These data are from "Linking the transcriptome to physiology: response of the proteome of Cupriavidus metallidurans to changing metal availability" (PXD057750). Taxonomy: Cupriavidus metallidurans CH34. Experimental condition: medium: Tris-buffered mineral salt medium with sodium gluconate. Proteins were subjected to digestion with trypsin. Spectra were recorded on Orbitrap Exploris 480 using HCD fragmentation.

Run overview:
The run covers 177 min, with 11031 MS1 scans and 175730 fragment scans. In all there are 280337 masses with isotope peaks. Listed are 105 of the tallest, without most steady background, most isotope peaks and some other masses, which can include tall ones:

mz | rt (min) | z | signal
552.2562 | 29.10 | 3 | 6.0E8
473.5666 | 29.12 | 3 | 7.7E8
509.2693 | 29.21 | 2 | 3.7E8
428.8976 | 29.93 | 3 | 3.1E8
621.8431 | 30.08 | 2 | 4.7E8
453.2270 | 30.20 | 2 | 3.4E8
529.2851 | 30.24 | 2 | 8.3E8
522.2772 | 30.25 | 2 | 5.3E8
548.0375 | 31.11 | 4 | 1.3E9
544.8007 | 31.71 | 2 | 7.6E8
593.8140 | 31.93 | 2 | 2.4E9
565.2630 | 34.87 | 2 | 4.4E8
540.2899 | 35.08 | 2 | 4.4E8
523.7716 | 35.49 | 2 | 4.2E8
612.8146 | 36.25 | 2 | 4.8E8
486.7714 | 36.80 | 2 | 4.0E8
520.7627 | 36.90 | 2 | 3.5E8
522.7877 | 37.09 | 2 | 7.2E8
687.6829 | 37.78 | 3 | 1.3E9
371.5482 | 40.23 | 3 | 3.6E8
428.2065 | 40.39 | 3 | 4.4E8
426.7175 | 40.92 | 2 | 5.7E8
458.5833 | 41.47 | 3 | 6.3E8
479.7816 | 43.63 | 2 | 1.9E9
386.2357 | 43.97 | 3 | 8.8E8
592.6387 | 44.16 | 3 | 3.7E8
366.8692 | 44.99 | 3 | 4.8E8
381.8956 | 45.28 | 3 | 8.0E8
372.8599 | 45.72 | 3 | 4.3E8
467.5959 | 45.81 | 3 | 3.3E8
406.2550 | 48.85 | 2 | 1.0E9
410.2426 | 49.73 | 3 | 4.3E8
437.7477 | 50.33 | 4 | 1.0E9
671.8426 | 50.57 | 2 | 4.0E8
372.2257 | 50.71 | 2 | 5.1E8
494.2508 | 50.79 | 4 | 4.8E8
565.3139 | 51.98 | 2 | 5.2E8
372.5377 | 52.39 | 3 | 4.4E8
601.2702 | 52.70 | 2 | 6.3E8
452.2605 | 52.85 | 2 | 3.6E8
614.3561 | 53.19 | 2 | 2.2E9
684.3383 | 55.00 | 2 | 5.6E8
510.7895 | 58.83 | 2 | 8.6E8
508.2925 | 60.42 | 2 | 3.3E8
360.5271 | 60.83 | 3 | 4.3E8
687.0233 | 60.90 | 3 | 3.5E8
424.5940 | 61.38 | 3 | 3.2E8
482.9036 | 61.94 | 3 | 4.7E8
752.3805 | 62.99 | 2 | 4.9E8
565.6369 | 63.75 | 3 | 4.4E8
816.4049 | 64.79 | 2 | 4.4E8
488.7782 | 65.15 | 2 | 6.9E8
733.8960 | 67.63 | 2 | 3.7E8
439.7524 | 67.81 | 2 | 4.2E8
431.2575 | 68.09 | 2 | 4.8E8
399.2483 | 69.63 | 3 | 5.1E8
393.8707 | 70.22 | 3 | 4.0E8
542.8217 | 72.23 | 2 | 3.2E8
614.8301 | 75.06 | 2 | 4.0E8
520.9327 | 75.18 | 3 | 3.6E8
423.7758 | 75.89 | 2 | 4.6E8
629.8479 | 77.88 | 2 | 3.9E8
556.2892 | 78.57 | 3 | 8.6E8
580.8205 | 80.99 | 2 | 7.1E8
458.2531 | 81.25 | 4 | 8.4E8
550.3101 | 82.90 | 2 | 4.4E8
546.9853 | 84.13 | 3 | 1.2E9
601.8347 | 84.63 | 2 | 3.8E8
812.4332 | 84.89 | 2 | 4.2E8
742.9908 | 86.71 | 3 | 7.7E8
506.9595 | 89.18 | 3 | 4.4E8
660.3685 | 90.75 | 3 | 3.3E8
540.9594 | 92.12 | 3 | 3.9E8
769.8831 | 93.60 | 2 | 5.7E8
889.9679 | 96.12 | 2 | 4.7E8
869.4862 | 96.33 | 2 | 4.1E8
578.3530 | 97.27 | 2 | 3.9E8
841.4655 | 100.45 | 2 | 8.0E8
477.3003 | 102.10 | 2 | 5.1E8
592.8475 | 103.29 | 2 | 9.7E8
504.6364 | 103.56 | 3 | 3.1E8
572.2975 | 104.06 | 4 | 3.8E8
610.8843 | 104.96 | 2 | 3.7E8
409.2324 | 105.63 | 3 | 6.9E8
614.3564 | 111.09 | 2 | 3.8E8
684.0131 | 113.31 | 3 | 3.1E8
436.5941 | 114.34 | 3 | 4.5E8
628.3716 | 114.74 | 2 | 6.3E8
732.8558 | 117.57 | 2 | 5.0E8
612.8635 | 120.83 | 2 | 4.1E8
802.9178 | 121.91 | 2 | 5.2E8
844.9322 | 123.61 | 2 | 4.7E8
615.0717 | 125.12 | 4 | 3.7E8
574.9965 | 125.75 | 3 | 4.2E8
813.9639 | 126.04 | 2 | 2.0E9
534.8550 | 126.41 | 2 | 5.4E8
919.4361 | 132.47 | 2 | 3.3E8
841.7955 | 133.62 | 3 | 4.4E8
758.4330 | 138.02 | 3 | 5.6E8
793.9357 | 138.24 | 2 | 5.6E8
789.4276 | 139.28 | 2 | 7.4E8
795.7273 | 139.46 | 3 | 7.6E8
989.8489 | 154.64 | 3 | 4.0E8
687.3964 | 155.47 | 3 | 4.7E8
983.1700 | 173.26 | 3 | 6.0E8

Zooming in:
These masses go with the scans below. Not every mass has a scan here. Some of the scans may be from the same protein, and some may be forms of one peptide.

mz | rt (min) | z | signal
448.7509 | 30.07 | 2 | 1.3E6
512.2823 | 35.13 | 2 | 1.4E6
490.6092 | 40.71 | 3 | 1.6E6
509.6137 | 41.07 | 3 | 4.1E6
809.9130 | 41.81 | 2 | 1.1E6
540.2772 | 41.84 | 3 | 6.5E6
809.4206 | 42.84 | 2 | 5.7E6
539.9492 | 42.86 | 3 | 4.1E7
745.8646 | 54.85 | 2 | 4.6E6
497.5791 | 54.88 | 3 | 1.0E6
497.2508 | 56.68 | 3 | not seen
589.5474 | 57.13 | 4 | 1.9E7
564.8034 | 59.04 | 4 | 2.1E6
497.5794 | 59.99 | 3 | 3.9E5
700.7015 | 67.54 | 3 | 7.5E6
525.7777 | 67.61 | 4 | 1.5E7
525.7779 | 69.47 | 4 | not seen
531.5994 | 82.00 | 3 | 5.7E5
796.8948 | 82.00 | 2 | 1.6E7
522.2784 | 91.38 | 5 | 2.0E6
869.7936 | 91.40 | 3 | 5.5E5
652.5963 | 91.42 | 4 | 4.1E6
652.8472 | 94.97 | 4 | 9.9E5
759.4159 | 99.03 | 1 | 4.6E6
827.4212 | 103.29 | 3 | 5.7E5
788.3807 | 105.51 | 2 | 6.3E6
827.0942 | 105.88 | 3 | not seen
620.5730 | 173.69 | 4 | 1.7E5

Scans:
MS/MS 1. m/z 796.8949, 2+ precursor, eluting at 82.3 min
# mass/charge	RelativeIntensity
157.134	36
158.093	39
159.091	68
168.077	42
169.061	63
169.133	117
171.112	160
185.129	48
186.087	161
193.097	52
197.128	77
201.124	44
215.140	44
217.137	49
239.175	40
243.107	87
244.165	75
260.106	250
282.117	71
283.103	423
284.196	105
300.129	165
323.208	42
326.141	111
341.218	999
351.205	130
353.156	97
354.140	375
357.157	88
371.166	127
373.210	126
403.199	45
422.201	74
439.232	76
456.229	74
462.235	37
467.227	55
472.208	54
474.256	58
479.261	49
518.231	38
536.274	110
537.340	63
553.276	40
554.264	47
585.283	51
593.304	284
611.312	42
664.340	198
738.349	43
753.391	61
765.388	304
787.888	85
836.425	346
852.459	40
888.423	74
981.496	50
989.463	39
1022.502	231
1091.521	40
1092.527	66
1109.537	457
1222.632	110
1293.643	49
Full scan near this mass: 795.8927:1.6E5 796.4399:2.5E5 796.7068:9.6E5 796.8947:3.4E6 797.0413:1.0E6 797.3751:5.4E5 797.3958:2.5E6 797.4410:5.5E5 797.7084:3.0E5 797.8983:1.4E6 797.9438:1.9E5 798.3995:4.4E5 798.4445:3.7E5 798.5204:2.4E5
Peak labels: y3 +GFK 351.205 | y4 +Q 479.261 | y6 +GG 593.304 | y7 +A 664.340 | y8 +T 765.388 | y9 +A 836.425 | y10 +W 1022.502 | y11 +S 1109.537 | y12 +L 1222.632 | b2 +QG 186.087 | b3 +N 300.129 | b4 +A 371.166 | y4-NH3 462.235 | y11-H2O 1091.521 | b2-H2O 168.077 | b2-NH3 169.061 | b3-H2O 282.117 | b3-NH3 283.103 | b4-H2O 353.156 | b4-NH3 354.140 | b5-NH3 467.227 | b6-H2O 553.276 | a2 158.093 | precursor-H2O^2+ 787.888 | int AL-CO 157.134 | int AL 185.129 | int LS 201.124 | int GNA 243.107 | Imm-W 159.091
Peptide: QGNALSWATAGGQGFK
Certainty: firm
Not ruled out: none
From: Small ribosomal subunit protein uS11 (rpsK, Q1LI61)

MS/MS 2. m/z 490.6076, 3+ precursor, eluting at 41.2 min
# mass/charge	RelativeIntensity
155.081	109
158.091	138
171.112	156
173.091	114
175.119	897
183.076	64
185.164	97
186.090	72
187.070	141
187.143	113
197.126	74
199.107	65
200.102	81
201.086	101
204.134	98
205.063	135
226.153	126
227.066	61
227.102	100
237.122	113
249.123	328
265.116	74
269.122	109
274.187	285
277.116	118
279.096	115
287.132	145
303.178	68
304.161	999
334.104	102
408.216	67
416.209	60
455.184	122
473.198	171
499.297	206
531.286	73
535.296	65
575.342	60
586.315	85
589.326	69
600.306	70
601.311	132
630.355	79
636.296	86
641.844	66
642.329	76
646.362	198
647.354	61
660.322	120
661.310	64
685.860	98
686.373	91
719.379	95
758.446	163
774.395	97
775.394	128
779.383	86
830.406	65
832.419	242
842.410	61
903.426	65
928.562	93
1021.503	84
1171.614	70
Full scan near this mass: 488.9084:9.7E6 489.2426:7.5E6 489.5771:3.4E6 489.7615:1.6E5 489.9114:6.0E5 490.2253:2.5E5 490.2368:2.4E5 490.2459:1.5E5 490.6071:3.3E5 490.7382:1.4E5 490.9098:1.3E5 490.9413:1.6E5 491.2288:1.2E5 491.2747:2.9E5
Peak labels: y1 +R 175.119 | y2 +V 274.187 | y5 +NLE 630.355 | y6 +K 758.446 | y8 +GI 928.562 | y10^2+ +DQ 586.315 | y12^2+ +AQ 685.860 | b2 +VA 171.112 | y1-NH3 158.091 | y4-NH3 499.297 | y11-NH3^2+ 641.844
Peptide: VAQDQGIKNLEVR
Certainty: firm
Not ruled out: none
From: Small ribosomal subunit protein uS11 (rpsK, Q1LI61)

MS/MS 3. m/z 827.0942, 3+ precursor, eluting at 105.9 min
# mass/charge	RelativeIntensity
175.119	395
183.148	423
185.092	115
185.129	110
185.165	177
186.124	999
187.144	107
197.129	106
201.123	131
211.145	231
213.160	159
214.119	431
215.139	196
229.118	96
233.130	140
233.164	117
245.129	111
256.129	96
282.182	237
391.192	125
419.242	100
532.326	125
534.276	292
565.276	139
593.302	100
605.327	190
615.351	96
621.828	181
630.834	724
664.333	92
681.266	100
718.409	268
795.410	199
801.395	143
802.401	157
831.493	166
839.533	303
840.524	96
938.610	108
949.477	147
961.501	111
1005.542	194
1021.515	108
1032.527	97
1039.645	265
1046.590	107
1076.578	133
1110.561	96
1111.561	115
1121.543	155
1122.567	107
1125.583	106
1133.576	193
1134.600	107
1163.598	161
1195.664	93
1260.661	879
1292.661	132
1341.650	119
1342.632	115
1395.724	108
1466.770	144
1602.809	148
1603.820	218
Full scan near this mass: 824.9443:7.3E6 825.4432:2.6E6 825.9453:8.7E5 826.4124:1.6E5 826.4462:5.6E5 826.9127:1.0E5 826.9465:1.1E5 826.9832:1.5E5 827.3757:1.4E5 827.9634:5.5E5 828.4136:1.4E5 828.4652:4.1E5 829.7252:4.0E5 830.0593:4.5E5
Peak labels: y1 +R 175.119 | y3 +TD 391.192 | y5 +TI 605.327 | y6 +I 718.409 | y7 +I 831.493 | y9 +NT 1046.590 | y14 1602.809 | y21^2+ 1133.576 | b2 +NV 214.119 | b11-H2O^2+ 534.276 | a2 186.124 | y14 13C 1603.820
Peptide: NVADGIAHVHASFNNTIITITDR
Certainty: good
Not ruled out: none
From: Small ribosomal subunit protein uS11 (rpsK, Q1LI61)
Probably co-isolated: LAPLPSATQTALC[Carbamidomethyl]ALK [z=2] - b2 185.129 | b3 282.182 | y9 1005.542 | y10 1076.578 | y12 1260.661 | b14 1395.724

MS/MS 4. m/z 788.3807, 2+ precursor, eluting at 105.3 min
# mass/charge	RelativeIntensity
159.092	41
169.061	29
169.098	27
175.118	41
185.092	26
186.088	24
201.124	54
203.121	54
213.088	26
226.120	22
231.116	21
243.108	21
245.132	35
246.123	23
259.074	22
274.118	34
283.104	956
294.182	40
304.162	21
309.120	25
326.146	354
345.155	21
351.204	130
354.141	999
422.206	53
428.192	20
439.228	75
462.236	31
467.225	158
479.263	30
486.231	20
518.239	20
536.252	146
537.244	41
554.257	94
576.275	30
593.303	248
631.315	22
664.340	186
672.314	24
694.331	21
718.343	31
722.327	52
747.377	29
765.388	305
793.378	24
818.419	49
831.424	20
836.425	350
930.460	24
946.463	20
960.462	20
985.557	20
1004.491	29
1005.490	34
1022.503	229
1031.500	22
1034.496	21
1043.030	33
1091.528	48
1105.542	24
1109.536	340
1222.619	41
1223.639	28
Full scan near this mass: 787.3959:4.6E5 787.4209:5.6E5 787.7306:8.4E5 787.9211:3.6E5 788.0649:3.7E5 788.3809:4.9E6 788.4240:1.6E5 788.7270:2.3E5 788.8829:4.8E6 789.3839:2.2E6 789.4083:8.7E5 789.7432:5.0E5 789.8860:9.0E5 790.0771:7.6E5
Relative to scan 1, the neutral mass is about 17.03 Da lighter. Shared peaks include that scan's y4, y6, y7, y8, y9, y10, y11 and y12. Moved by the same mass: that scan's b2 to 169.061, b3 to 283.104, b4 to 354.141.
Peak labels: y2 +FK 294.182 | y3 +G 351.204 | y4 +Q 479.263 | y6 +GG 593.303 | y7 +A 664.340 | y8 +T 765.388 | y9 +A 836.425 | y10 +W 1022.503 | y11 +S 1109.536 | y12 +L 1222.619 | b2 +[Gln->pyro-Glu]-QG 169.061 | b3 +N 283.104 | b4 +A 354.141 | b5 +L 467.225 | b6 +S 554.257 | y4-NH3 462.236 | y6-NH3 576.275 | y8-H2O 747.377 | y9-H2O 818.419 | y10-H2O 1004.491 | y11-H2O 1091.528 | b7-H2O 722.327 | a4 326.146 | a5 439.228 | int NA 186.088 | int LS 201.124 | int GNA 243.108 | int SW-CO 246.123 | int SW 274.118 | int SWA 345.155 | Imm-W 159.092 | y10-H2O 13C 1005.490
Peptide: [Gln->pyro-Glu]-QGNALSWATAGGQGFK
Certainty: firm
Not ruled out: none
From: Small ribosomal subunit protein uS11 (rpsK, Q1LI61)

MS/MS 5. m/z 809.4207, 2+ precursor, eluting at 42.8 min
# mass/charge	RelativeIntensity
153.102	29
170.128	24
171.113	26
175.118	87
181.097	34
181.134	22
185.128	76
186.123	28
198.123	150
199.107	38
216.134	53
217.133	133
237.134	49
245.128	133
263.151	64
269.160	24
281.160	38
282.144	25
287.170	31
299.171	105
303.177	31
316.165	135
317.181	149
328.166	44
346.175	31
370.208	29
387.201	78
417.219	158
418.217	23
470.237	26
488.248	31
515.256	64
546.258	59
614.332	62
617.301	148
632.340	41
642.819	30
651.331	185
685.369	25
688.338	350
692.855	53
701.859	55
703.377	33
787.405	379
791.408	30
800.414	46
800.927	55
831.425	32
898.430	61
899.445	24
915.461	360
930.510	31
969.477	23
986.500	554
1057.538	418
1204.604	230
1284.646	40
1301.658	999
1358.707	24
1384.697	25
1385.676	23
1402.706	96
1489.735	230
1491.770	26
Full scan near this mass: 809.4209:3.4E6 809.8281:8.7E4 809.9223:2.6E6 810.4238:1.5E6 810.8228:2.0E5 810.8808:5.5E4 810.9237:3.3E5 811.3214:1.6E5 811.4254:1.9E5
Peak labels: y1 +R 175.118 | y3 +AG 303.177 | y4 +N 417.219 | y5 +E 546.258 | y6 +A 617.301 | y7 +A 688.338 | y8 +V 787.405 | y9 +Q 915.461 | y10 +A 986.500 | y11 +A 1057.538 | y12 +F 1204.604 | y13 +P 1301.658 | y13^2+ 651.331 | y14 +T 1402.706 | y14^2+ 701.859 | y15 +S 1489.735 | b2 +KS 216.134 | b3 +T 317.181 | b6 +PFA 632.340 | b7 +A 703.377 | b9 +QV 930.510 | y9-NH3 898.430 | y10-NH3 969.477 | y13-NH3^2+ 642.819 | y14-H2O 1384.697 | y14-NH3 1385.676 | y14-H2O^2+ 692.855 | b2-H2O 198.123 | b2-NH3 199.107 | b3-H2O 299.171 | b6-H2O 614.332 | b7-H2O 685.369 | precursor-H2O^2+ 800.414 | int VA 171.113 | int PF-CO 217.133 | int PF 245.128 | int PFA 316.165 | int TPF-H2O 328.166 | int TPF 346.175 | int AAQV 370.208 | int PFAA 387.201
Peptide: KSTPFAAQVAAENAGR
Certainty: firm
Not ruled out: none
From: Small ribosomal subunit protein uS11 (rpsK, Q1LI61)

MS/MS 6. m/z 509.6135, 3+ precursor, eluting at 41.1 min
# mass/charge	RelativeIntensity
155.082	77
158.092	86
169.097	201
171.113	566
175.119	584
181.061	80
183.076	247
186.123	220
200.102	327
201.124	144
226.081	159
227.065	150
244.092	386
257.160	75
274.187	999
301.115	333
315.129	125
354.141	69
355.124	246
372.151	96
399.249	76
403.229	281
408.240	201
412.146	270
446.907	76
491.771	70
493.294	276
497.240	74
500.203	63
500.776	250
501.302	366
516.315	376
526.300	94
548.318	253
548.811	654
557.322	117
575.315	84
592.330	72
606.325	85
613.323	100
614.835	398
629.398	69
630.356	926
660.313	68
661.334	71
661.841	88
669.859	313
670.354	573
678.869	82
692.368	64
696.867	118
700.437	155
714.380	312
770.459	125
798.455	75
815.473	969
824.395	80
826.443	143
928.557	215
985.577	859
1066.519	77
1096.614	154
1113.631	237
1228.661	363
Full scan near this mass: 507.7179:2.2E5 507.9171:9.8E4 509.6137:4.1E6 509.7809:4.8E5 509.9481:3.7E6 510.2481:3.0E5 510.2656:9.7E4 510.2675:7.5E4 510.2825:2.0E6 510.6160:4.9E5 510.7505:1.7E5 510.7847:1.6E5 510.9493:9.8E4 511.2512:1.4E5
Relative to scan 2, this peptide measures about 57.02 Da heavier. The peaks in common include that scan's b2, y1, y2 and y5. Shifted by that mass, divided by the ion's charge: that scan's y6 to 815.473, y8 to 985.577, y10^2+ to 614.835, y12^2+ to 714.380.
Peak labels: y1 +R 175.119 | y2 +V 274.187 | y3 +E 403.229 | y4 +L 516.315 | y5 +N 630.356 | y6 +K[Carbamidomethyl] 815.473 | y6^2+ 408.240 | y7 +I 928.557 | y8 +G 985.577 | y8^2+ 493.294 | y9 +Q 1113.631 | y9^2+ 557.322 | y10 +D 1228.661 | y10^2+ 614.835 | y11^2+ +Q 678.869 | y12^2+ +A 714.380 | b2 +VA 171.113 | y1-NH3 158.092 | y2-NH3 257.160 | y9-NH3 1096.614 | y9-H2O^2+ 548.318 | y9-NH3^2+ 548.811 | y10-NH3^2+ 606.325 | y11-H2O^2+ 669.859 | y11-NH3^2+ 670.354 | int AQ 200.102 | int QD 244.092 | int DQG 301.115 | int AQD 315.129 | int QDQ 372.151
Peptide: VAQDQGIK[Carbamidomethyl]NLEVR
Certainty: good
Not ruled out: none
From: Small ribosomal subunit protein uS11 (rpsK, Q1LI61)

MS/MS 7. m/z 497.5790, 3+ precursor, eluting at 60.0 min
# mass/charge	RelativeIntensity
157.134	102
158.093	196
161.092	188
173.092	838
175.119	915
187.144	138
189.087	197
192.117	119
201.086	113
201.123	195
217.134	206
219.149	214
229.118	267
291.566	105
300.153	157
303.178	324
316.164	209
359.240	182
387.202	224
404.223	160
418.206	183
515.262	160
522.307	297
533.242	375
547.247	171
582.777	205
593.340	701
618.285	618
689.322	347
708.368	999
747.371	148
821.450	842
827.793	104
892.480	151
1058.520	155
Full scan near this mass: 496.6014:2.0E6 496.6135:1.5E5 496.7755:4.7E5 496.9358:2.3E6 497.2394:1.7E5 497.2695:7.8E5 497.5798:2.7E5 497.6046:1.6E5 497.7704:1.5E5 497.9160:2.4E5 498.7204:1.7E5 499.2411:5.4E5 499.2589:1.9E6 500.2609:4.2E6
Peak labels: y1 +R 175.119 | y3 +AG 303.178 | y4 +N[Deamidated] 418.206 | y5 +E 547.247 | y6 +A 618.285 | y7 +A 689.322 | y11 1058.520 | b2 +ST 189.087 | y1-NH3 158.093 | a2 161.092 | int PFA 316.164 | int PFAA 387.202 | int PFAAQ 515.262
Peptide: STPFAAQVAAEN[Deamidated]AGR
Certainty: firm
Not ruled out: none
From: Small ribosomal subunit protein uS11 (rpsK, Q1LI61)

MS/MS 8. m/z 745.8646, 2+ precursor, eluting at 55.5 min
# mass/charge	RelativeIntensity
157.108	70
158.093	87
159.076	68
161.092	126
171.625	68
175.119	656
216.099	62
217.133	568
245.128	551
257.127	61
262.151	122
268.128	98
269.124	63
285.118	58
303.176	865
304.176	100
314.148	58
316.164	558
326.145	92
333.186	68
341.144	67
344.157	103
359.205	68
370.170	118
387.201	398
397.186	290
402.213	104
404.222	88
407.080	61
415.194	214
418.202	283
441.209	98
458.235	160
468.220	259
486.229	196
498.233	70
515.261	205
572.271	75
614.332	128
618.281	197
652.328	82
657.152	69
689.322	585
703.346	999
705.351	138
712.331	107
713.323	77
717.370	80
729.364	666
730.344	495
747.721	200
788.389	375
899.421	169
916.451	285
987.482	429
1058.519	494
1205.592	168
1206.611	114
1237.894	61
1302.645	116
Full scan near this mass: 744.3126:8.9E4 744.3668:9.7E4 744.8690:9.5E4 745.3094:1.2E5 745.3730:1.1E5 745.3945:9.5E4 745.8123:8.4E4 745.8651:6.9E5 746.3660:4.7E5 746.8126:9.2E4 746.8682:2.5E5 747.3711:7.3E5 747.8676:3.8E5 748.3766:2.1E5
Same neutral mass as scan 7, in a different charge state, but 5 min earlier. Recurring here: scan 7's y1, y3, y4, y6, y7 and y11.
Peak labels: y1 +R 175.119 | y3 +AG 303.176 | y4 +N[Deamidated] 418.202 | y6 +AE 618.281 | y7 +A 689.322 | y8 +V 788.389 | y9 +Q 916.451 | y10 +A 987.482 | y11 +A 1058.519 | y12 +F 1205.592 | y13 +P 1302.645 | b7 703.346 | y1-H2O 157.108 | y1-NH3 158.093 | y9-NH3 899.421 | b3-H2O 268.128 | b4-H2O 415.194 | b5-H2O 486.229 | a2 161.092 | int PF-CO 217.133 | int PF 245.128 | int PFA 316.164 | int PFAA 387.201 | int PFAAQ 515.261 | int PFAAQV 614.332
Peptide: STPFAAQVAAEN[Deamidated]AGR
Certainty: firm
Not ruled out: none
From: Small ribosomal subunit protein uS11 (rpsK, Q1LI61)

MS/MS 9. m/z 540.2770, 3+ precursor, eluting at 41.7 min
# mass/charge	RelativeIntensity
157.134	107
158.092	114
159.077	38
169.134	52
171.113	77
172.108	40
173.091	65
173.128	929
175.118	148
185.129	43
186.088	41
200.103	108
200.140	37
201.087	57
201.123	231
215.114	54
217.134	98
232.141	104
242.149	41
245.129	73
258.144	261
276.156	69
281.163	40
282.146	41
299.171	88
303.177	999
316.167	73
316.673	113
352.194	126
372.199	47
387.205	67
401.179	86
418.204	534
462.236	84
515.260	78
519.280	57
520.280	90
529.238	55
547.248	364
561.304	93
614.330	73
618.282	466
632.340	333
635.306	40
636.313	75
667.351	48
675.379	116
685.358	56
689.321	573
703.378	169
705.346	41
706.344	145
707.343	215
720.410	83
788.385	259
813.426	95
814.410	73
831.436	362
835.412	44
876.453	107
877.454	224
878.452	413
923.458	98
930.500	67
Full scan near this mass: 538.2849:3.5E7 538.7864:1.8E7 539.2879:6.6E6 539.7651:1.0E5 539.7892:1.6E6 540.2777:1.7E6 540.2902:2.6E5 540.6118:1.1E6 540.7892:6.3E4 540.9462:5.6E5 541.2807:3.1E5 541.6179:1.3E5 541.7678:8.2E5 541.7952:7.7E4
Relative to scan 5, this peptide measures about 0.98 Da heavier. Recurring here: that scan's b6, b7, b9, y1 and y3. Moved by the same mass: that scan's y4 to 418.204, y5 to 547.248, y6 to 618.282, y7 to 689.321, y8 to 788.385.
Peak labels: y1 +R 175.118 | y2 +G 232.141 | y3 +A 303.177 | y4 +N[Deamidated] 418.204 | y5 +E 547.248 | y6 +A 618.282 | y7 +A 689.321 | y8 +V 788.385 | b5 561.304 | b6 +A 632.340 | b6^2+ 316.673 | b7 +A 703.378 | b7^2+ 352.194 | b8 +Q 831.436 | b9 +V 930.500 | y1-NH3 158.092 | y2-NH3 215.114 | y4-NH3 401.179 | y5-H2O 529.238 | b3-H2O 299.171 | b6-H2O 614.330 | b7-H2O 685.358 | b8-H2O 813.426 | b8-NH3 814.410 | a7 675.379 | int VA 171.113 | int AQ-CO 172.108 | int AE-CO 173.091 | int AQ 200.103 | int AE 201.087 | int PF-CO 217.134 | int VAA 242.149 | int PF 245.129 | int PFA 316.167 | int PFAA 387.205 | int PFAAQ 515.260
Peptide: KSTPFAAQVAAEN[Deamidated]AGR
Certainty: firm
Not ruled out: none
From: Small ribosomal subunit protein uS11 (rpsK, Q1LI61)

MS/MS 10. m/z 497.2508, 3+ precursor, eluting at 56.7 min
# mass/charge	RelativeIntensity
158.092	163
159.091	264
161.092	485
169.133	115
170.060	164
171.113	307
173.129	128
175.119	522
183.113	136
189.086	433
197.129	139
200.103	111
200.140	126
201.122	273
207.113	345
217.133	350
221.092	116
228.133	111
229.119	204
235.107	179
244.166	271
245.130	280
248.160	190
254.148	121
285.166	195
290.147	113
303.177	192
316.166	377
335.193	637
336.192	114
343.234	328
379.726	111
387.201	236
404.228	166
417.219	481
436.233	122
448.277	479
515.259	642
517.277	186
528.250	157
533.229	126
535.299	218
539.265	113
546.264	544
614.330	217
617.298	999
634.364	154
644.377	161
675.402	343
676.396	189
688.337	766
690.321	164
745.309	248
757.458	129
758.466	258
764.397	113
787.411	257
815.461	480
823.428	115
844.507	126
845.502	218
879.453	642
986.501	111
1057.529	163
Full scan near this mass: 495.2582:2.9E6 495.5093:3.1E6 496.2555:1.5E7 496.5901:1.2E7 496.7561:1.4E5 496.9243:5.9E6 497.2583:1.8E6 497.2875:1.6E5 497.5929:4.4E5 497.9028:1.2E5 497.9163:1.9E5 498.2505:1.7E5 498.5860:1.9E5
Relative to scan 8, the neutral mass is about 0.98 Da lighter. Recurring here: that scan's y1 and y3. Moved by the same mass: scan 8's y4 to 417.219, y6 to 617.298, y7 to 688.337, y8 to 787.411, y10 to 986.501.
Peak labels: y1 +R 175.119 | y3 +AG 303.177 | y4 +N 417.219 | y5 +E 546.264 | y6 +A 617.298 | y7 +A 688.337 | y8 +V 787.411 | y10 +AQ 986.501 | y11 +A 1057.529 | b2 +ST 189.086 | y1-NH3 158.092 | y3-H2O 285.166 | y5-H2O 528.250 | a2 161.092 | int FAA 290.147 | int PFA 316.166 | int PFAA 387.201 | int PFAAQ 515.259 | int PFAAQV 614.330
Peptide: STPFAAQVAAENAGR
Certainty: firm
Not ruled out: none
From: Small ribosomal subunit protein uS11 (rpsK, Q1LI61)
Probably co-isolated: LGM[Oxidation]NIISTK [z=2] - b2 171.113 | y2 248.160 | y3 335.193 | y4 448.277 | y6 675.402 | y8 879.453

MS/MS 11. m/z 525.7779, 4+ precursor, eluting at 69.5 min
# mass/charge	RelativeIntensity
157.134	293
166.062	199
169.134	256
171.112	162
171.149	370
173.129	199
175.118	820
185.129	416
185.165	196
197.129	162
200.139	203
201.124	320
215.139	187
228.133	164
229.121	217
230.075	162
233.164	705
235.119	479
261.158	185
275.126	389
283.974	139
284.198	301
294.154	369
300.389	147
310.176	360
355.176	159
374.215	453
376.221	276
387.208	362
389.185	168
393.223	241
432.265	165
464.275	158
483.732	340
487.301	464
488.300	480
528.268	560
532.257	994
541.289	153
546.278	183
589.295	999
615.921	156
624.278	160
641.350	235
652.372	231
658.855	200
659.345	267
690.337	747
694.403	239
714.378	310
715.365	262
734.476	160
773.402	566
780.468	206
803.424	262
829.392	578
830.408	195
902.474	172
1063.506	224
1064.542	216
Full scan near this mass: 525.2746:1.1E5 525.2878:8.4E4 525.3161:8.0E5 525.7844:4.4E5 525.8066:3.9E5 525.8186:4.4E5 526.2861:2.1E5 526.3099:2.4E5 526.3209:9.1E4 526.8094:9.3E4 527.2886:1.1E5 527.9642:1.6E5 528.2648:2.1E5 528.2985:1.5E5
Peak labels: y3^2+ +PPK 171.112 | y6 +GC[Carbamidomethyl]R 714.378 | y7 +N[Deamidated] 829.392 | y8^2+ +H 483.732 | y9 +P 1063.506 | y9^2+ 532.257 | y9^3+ 355.176 | b2 +IA 185.129 | b3 +V 284.198 | b6 +IED 641.350 | a2 157.134
Peptide: IAVIEDVTPVPHN[Deamidated]GC[Carbamidomethyl]RPPK
Certainty: good
Not ruled out: none
From: Small ribosomal subunit protein uS11 (rpsK, Q1LI61)

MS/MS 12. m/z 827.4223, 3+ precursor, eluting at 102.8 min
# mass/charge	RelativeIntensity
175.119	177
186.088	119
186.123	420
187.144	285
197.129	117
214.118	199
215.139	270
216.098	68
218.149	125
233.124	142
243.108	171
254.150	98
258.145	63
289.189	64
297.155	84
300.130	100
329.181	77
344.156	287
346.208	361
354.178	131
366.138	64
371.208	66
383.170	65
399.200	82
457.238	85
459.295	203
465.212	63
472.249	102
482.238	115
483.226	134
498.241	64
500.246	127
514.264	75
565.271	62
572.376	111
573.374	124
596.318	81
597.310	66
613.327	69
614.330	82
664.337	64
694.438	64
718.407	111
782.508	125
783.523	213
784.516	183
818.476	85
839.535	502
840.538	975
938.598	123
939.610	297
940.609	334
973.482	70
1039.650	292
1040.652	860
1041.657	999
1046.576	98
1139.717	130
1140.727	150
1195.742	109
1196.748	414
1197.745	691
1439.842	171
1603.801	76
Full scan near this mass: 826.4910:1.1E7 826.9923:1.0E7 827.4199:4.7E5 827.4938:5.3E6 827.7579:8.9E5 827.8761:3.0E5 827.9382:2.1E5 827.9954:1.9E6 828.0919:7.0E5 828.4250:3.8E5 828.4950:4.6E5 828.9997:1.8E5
Peak labels: y1 +R 175.119 | y6 718.407 | y9 +NTI 1046.576 | y14 1603.801 | b2 +NV 214.118 | a2 186.123
Peptide: NVADGIAHVHASFN[Deamidated]NTIITITDR
Certainty: tentative
Not ruled out: none
From: Small ribosomal subunit protein uS11 (rpsK, Q1LI61), if the peptide is right

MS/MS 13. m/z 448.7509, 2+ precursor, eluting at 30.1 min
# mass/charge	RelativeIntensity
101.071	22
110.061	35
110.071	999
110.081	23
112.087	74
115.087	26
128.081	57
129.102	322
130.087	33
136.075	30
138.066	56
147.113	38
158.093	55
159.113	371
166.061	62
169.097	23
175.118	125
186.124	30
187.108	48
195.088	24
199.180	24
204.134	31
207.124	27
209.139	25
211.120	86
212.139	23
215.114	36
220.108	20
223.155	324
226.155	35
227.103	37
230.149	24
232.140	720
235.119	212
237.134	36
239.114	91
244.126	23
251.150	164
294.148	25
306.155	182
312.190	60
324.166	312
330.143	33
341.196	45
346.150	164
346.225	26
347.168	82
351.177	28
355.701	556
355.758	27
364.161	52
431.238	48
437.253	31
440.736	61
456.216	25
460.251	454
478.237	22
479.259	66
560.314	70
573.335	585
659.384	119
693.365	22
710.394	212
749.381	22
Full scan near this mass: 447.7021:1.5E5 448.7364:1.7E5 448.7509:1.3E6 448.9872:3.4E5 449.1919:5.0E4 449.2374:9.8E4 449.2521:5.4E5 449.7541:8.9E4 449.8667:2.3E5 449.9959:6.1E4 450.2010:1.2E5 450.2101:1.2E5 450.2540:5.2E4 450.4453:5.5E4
Peak labels: none made
Peptide: unknown

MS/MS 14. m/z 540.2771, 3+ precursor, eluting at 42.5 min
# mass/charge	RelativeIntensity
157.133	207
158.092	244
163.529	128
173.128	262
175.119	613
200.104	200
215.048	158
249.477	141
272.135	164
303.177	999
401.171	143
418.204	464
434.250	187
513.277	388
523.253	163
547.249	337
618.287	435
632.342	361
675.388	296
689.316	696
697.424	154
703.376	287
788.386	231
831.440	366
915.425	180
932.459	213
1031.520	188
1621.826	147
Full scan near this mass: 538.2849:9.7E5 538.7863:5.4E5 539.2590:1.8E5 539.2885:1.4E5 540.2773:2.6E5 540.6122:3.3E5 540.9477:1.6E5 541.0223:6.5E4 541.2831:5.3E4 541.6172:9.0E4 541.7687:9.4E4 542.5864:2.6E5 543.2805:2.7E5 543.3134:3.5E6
Same precursor as scan 9. The peaks in common include that scan's b8, y1, y3, y4, y5, y6, y7 and y8.
Peak labels: y1 +R 175.119 | y3 +AG 303.177 | y4 +N[Deamidated] 418.204 | y5 +E 547.249 | y6 +A 618.287 | y7 +A 689.316 | y8 +V 788.386 | b6 632.342 | b7 +A 703.376 | b8 +Q 831.440 | y1-NH3 158.092 | y4-NH3 401.171 | int AQ 200.104
Peptide: KSTPFAAQVAAEN[Deamidated]AGR
Certainty: firm
Not ruled out: none
From: Small ribosomal subunit protein uS11 (rpsK, Q1LI61)

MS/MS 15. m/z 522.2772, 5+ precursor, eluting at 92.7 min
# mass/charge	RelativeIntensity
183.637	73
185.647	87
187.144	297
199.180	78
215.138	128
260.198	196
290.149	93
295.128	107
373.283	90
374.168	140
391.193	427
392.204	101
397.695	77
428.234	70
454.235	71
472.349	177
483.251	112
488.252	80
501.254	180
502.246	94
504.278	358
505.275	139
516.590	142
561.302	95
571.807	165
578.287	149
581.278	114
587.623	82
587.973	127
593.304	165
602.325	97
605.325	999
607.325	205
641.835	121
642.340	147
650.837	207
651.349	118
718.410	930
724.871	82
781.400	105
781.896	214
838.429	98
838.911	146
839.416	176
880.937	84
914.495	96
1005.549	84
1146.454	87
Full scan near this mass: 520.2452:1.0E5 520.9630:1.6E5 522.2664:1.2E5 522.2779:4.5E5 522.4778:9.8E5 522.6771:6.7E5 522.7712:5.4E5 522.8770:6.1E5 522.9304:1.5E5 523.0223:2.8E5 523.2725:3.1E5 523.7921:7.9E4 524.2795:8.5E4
Compared with scan 3, this peptide measures about 128.09 Da heavier. Recurring here: scan 3's y3, y5 and y6.
Peak labels: y2 +DR 290.149 | y3 +T 391.193 | y4 +I 504.278 | y5 +T 605.325 | y6 +I 718.410 | b10 1005.549 | b11^2+ +H 571.807 | b12^2+ +A 607.325 | b13^2+ +S 650.837 | b14^3+ +F 483.251 | b15^2+ +N 781.400 | y3-NH3 374.168 | y13-NH3^2+ 724.871 | b13-H2O^2+ 641.835 | int TI-CO 187.144 | int TI 215.138 | b13-H2O^2+ 13C 642.340
Peptide: KNVADGIAHVHASFNNTIITITDR
Certainty: firm
Not ruled out: none
From: Small ribosomal subunit protein uS11 (rpsK, Q1LI61)

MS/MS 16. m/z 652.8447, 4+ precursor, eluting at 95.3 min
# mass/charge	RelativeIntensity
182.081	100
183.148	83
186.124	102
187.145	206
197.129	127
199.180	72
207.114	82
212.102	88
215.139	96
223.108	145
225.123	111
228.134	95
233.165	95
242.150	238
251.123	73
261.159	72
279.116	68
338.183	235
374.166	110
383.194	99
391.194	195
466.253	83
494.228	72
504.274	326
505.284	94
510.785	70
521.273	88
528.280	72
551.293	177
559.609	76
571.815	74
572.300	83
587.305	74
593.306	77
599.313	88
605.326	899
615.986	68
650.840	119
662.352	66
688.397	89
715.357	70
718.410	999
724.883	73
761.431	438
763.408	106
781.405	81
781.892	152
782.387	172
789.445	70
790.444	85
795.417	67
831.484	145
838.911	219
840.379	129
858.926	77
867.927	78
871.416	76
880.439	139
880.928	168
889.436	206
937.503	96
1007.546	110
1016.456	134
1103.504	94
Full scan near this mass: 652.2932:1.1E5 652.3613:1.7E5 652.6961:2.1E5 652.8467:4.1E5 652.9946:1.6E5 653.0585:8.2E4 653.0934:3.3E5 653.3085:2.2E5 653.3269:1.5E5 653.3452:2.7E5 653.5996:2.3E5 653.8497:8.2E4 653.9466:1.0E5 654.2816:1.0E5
Compared with scan 15, this peptide measures about 1.00 Da heavier. Shared peaks include scan 15's b13^2+, y3, y4, y5 and y6. Moved by the same mass, divided by the ion's charge: that scan's b15^2+ to 781.892.
Peak labels: y3 +TDR 391.194 | y4 +I 504.274 | y5 +T 605.326 | y6 +I 718.410 | y7 +I 831.484 | b5 528.280 | b13^2+ 650.840 | b15^2+ +FN[Deamidated] 781.892 | b16^2+ +N 838.911 | b16^3+ 559.609 | b17^2+ +T 889.436 | y3-NH3 374.166 | y10-H2O^2+ 572.300 | b17-H2O^2+ 880.439 | b17-NH3^2+ 880.928 | int TI-CO 187.145 | int TI-H2O 197.129 | int TI 215.139 | int GIA 242.150 | b15^2+ 13C 782.387
Peptide: KNVADGIAHVHASFN[Deamidated]NTIITITDR
Certainty: tentative
Not ruled out: KN[Deamidated]VADGIAHVHASFNNTIITITDR, speculative; KNVADGIAHVHASFNN[Deamidated]TIITITDR, speculative
From: Small ribosomal subunit protein uS11 (rpsK, Q1LI61), if the peptide is right

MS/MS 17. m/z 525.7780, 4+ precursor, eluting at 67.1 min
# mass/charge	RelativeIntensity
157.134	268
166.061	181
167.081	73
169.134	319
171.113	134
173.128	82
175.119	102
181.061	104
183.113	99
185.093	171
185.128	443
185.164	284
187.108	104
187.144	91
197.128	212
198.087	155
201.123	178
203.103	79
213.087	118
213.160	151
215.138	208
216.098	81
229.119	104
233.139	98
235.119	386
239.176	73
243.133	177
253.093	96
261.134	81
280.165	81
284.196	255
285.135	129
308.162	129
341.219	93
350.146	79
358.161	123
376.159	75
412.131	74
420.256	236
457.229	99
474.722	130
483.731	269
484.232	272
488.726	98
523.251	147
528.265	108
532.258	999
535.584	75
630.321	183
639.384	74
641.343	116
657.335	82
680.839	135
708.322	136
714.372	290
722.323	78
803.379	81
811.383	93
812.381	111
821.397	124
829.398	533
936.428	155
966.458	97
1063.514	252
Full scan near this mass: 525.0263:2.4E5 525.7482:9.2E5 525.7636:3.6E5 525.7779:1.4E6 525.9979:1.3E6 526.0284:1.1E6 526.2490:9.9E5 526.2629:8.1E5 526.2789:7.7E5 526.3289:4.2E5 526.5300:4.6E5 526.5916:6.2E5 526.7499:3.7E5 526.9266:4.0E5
Same precursor as scan 11, but 2 min earlier. Shared peaks include scan 11's b3, b6, y3^2+, y6, y7, y8^2+, y9 and y9^2+.
Peak labels: y3 +PPK 341.219 | y3^2+ 171.113 | y6 +GC[Carbamidomethyl]R 714.372 | y7 +N[Deamidated] 829.398 | y8 +H 966.458 | y8^2+ 483.731 | y9 +P 1063.514 | y9^2+ 532.258 | y11^2+ +PV 630.321 | y12^2+ +T 680.839 | b2 +IA 185.128 | b3 +V 284.196 | b6 +IED 641.343 | y7-NH3 812.381 | a2 157.134 | int PHN[Deamidated] 350.146 | int IED 358.161 | int VIED 457.229 | y8^2+ 13C 484.232
Peptide: IAVIEDVTPVPHN[Deamidated]GC[Carbamidomethyl]RPPK
Certainty: firm
Not ruled out: none
From: Small ribosomal subunit protein uS11 (rpsK, Q1LI61)

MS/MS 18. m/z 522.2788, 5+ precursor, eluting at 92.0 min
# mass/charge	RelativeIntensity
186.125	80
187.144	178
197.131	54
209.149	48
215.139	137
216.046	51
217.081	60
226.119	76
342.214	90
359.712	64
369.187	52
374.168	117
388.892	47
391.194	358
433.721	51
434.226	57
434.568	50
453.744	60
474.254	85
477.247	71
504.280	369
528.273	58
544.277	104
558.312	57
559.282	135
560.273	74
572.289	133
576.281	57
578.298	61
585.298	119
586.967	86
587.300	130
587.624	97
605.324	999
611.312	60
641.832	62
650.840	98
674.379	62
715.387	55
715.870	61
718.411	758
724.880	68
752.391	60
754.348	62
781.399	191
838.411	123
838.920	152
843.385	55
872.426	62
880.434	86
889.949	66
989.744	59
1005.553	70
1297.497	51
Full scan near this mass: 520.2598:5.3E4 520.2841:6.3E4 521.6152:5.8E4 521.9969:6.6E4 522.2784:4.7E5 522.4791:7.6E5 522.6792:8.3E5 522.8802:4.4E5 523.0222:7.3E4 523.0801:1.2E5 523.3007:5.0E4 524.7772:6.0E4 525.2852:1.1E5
The same precursor as scan 15. The peaks in common include that scan's b10, b13^2+, b15^2+, y3, y4, y5 and y6.
Peak labels: y3 +TDR 391.194 | y4 +I 504.280 | y5 +T 605.324 | y6 +I 718.411 | y6^2+ 359.712 | b3 +KNV 342.214 | b5 +AD 528.273 | b6 +G 585.298 | b9^2+ +IAH 453.744 | b10 +V 1005.553 | b13^2+ +HAS 650.840 | b13^3+ 434.226 | b15^2+ +FN 781.399 | b16^2+ +N 838.411 | b16^3+ 559.282 | y3-NH3 374.168 | y13-NH3^2+ 724.880 | b2-NH3 226.119 | b8-NH3 752.391 | b13-H2O^2+ 641.832 | b14-NH3^2+ 715.870 | b17-NH3^2+ 880.434 | int TI-CO 187.144 | int TI 215.139 | int TD 217.081
Peptide: KNVADGIAHVHASFNNTIITITDR
Certainty: firm
Not ruled out: none
From: Small ribosomal subunit protein uS11 (rpsK, Q1LI61)

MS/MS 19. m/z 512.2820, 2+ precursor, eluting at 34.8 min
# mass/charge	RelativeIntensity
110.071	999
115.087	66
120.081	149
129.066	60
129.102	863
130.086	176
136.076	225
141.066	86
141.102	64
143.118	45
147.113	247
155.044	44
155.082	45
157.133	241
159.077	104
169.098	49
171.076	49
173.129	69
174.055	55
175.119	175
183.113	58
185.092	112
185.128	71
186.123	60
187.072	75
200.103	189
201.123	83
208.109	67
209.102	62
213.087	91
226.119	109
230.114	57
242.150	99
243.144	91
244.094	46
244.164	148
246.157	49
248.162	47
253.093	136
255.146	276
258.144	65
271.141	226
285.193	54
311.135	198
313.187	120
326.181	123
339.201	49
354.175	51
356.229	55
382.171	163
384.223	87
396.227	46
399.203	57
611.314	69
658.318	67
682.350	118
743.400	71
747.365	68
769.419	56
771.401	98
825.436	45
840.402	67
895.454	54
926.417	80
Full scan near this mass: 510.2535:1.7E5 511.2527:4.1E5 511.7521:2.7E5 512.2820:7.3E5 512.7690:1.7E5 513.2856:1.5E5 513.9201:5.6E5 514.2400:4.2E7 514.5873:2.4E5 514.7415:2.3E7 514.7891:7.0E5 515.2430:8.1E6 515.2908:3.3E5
Peak labels: y2 +HV 255.146 | y3 +A 326.181 | y6 +DGI 611.314 | y7 +A 682.350 | y9 +NV 895.454 | b2 +KN 243.144 | b8 769.419 | b2-NH3 226.119 | b4-NH3 396.227 | int GIA 242.150 | int ADG 244.094 | Imm-H 110.071
Peptide: KNVADGIAHV
Certainty: firm
Not ruled out: none
From: Small ribosomal subunit protein uS11 (rpsK, Q1LI61)

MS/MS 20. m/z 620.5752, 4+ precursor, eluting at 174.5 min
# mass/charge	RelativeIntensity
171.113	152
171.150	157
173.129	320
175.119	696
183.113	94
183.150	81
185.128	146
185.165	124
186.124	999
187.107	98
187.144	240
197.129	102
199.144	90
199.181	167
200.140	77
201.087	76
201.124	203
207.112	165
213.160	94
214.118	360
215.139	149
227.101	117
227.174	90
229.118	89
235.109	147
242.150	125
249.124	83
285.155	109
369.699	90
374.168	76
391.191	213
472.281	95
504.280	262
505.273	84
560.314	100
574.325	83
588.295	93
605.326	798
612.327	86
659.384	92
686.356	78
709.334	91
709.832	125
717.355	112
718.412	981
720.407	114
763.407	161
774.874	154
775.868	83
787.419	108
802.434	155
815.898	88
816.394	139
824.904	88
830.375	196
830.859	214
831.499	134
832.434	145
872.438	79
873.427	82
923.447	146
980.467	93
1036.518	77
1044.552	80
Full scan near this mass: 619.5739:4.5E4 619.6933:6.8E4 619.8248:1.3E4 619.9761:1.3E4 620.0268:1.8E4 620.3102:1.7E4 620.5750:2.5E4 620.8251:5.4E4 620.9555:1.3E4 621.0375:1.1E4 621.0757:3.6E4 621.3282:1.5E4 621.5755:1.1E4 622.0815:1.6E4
The same neutral mass as scan 3, at another charge, but 69 min later. Recurring here: that scan's b2, y1, y3, y5, y6 and y7.
Peak labels: y1 +R 175.119 | y3 +TD 391.191 | y4 +I 504.280 | y5 +T 605.326 | y6 +I 718.412 | y7 +I 831.499 | b2 +NV 214.118 | b3 +A 285.155 | b14^2+ 717.355 | b16^2+ +NT 824.904 | y3-NH3 374.168 | y5-NH3 588.295 | b16-H2O^2+ 815.898 | b16-NH3^2+ 816.394 | b17-H2O^2+ 872.438 | b20-NH3^2+ 1036.518 | a2 186.124 | int VA 171.113 | int IA 185.128 | int TI-CO 187.144 | int TI-H2O 197.129 | int II-CO 199.181 | int SF-CO 207.112 | int TI 215.139 | int II 227.174 | int SF 235.109 | int GIA 242.150
Peptide: NVADGIAHVHASFNNTIITITDR
Certainty: good
Not ruled out: none
From: Small ribosomal subunit protein uS11 (rpsK, Q1LI61)

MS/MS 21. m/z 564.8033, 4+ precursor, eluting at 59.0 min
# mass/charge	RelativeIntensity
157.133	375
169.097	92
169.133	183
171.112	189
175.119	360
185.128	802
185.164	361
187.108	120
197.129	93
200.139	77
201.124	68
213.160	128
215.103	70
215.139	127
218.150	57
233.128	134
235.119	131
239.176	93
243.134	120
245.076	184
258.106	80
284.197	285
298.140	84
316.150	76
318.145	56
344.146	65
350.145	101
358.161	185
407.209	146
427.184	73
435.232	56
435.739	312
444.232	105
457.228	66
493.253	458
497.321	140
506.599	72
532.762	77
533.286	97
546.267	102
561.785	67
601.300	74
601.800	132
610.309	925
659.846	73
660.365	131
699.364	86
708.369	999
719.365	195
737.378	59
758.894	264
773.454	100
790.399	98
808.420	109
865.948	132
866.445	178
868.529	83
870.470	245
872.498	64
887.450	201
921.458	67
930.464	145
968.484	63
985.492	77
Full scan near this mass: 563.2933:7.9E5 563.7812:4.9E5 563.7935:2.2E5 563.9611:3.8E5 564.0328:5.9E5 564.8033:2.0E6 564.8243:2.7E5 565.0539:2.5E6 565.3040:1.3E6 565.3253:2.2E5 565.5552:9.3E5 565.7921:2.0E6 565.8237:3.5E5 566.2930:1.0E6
Relative to scan 17, this peptide measures about 156.10 Da heavier. Recurring here: that scan's b2 and b3. Moved by the same mass, divided by the ion's charge: that scan's y3 to 497.321 (y4 here), y6 to 870.470 (y7 here), y7 to 985.492 (y8 here), y8^2+ to 561.785 (y9^2+ here), y9^2+ to 610.309 (y10^2+ here).
Peak labels: y1 +R 175.119 | y4 +PPK 497.321 | y7 +GC[Carbamidomethyl]R 870.470 | y7^2+ 435.739 | y8 +N[Deamidated] 985.492 | y8^2+ 493.253 | y9^2+ +H 561.785 | y10^2+ +P 610.309 | y10^3+ 407.209 | y11^2+ +V 659.846 | y12^2+ +P 708.369 | y13^2+ +T 758.894 | y14^2+ +V 808.420 | y15^2+ +D 865.948 | y16^2+ +E 930.464 | b2 +IA 185.128 | b3 +V 284.197 | y10-NH3^2+ 601.800 | y16-H2O^2+ 921.458 | a2 157.133 | int PV-CO 169.133 | int AV 171.112 | int VI-CO 185.164 | int DV-CO 187.108 | int PV 197.129 | int VT 201.124 | int VI 213.160 | int DV 215.103 | int IE-CO 215.139 | int PH 235.119 | int IE 243.134 | int ED 245.076 | int DVT-H2O 298.140 | int DVT 316.150 | int EDV 344.146 | int PHN[Deamidated] 350.145 | int IED 358.161 | int VIED 457.228 | int PVPHN[Deamidated] 546.267 | y15^2+ 13C 866.445
Peptide: IAVIEDVTPVPHN[Deamidated]GC[Carbamidomethyl]RPPKR
Certainty: firm
Not ruled out: none
From: Small ribosomal subunit protein uS11 (rpsK, Q1LI61)

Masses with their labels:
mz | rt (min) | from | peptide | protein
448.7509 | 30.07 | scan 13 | unassigned | -
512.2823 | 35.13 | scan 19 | KNVADGIAHV | rpsK
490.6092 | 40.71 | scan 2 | VAQDQGIKNLEVR | rpsK
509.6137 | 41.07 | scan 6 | VAQDQGIK[Carbamidomethyl]NLEVR | rpsK
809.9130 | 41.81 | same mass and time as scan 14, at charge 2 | KSTPFAAQVAAEN[Deamidated]AGR | rpsK
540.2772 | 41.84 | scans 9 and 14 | KSTPFAAQVAAEN[Deamidated]AGR | rpsK
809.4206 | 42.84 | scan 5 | KSTPFAAQVAAENAGR | rpsK
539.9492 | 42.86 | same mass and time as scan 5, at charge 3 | KSTPFAAQVAAENAGR | rpsK
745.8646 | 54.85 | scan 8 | STPFAAQVAAEN[Deamidated]AGR | rpsK
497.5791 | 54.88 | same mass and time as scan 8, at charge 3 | STPFAAQVAAEN[Deamidated]AGR | rpsK
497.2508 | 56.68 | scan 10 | STPFAAQVAAENAGR | rpsK
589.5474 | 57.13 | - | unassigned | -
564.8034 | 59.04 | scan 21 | IAVIEDVTPVPHN[Deamidated]GC[Carbamidomethyl]RPPKR | rpsK
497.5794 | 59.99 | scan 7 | STPFAAQVAAEN[Deamidated]AGR | rpsK
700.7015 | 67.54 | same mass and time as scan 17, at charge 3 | IAVIEDVTPVPHN[Deamidated]GC[Carbamidomethyl]RPPK | rpsK
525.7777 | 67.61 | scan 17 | IAVIEDVTPVPHN[Deamidated]GC[Carbamidomethyl]RPPK | rpsK
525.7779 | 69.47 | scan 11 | IAVIEDVTPVPHN[Deamidated]GC[Carbamidomethyl]RPPK | rpsK
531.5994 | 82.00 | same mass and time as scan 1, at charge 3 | QGNALSWATAGGQGFK | rpsK
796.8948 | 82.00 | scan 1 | QGNALSWATAGGQGFK | rpsK
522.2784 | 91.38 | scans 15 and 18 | KNVADGIAHVHASFNNTIITITDR | rpsK
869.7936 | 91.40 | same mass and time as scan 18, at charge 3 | KNVADGIAHVHASFNNTIITITDR | rpsK
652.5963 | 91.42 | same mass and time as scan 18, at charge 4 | KNVADGIAHVHASFNNTIITITDR | rpsK
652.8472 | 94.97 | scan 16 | KNVADGIAHVHASFN[Deamidated]NTIITITDR (uncertain) | rpsK, if the peptide is right
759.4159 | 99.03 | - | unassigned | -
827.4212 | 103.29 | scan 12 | NVADGIAHVHASFN[Deamidated]NTIITITDR (only a guess) | rpsK, if the peptide is right
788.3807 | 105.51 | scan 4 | [Gln->pyro-Glu]-QGNALSWATAGGQGFK | rpsK
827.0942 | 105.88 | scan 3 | NVADGIAHVHASFNNTIITITDR | rpsK
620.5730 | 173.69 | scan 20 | NVADGIAHVHASFNNTIITITDR | rpsK

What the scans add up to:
- Scans 1, 2, 3, 4, 5, 6, 7, 8, 9, 10, 11, 14, 15, 17, 18, 19, 20 and 21: 9 peptides of Small ribosomal subunit protein uS11 (rpsK, Q1LI61). These scans cover residues 18-57, 61-89 and 111-130 of its 133 residues. Scans 12 and 16 may belong here too.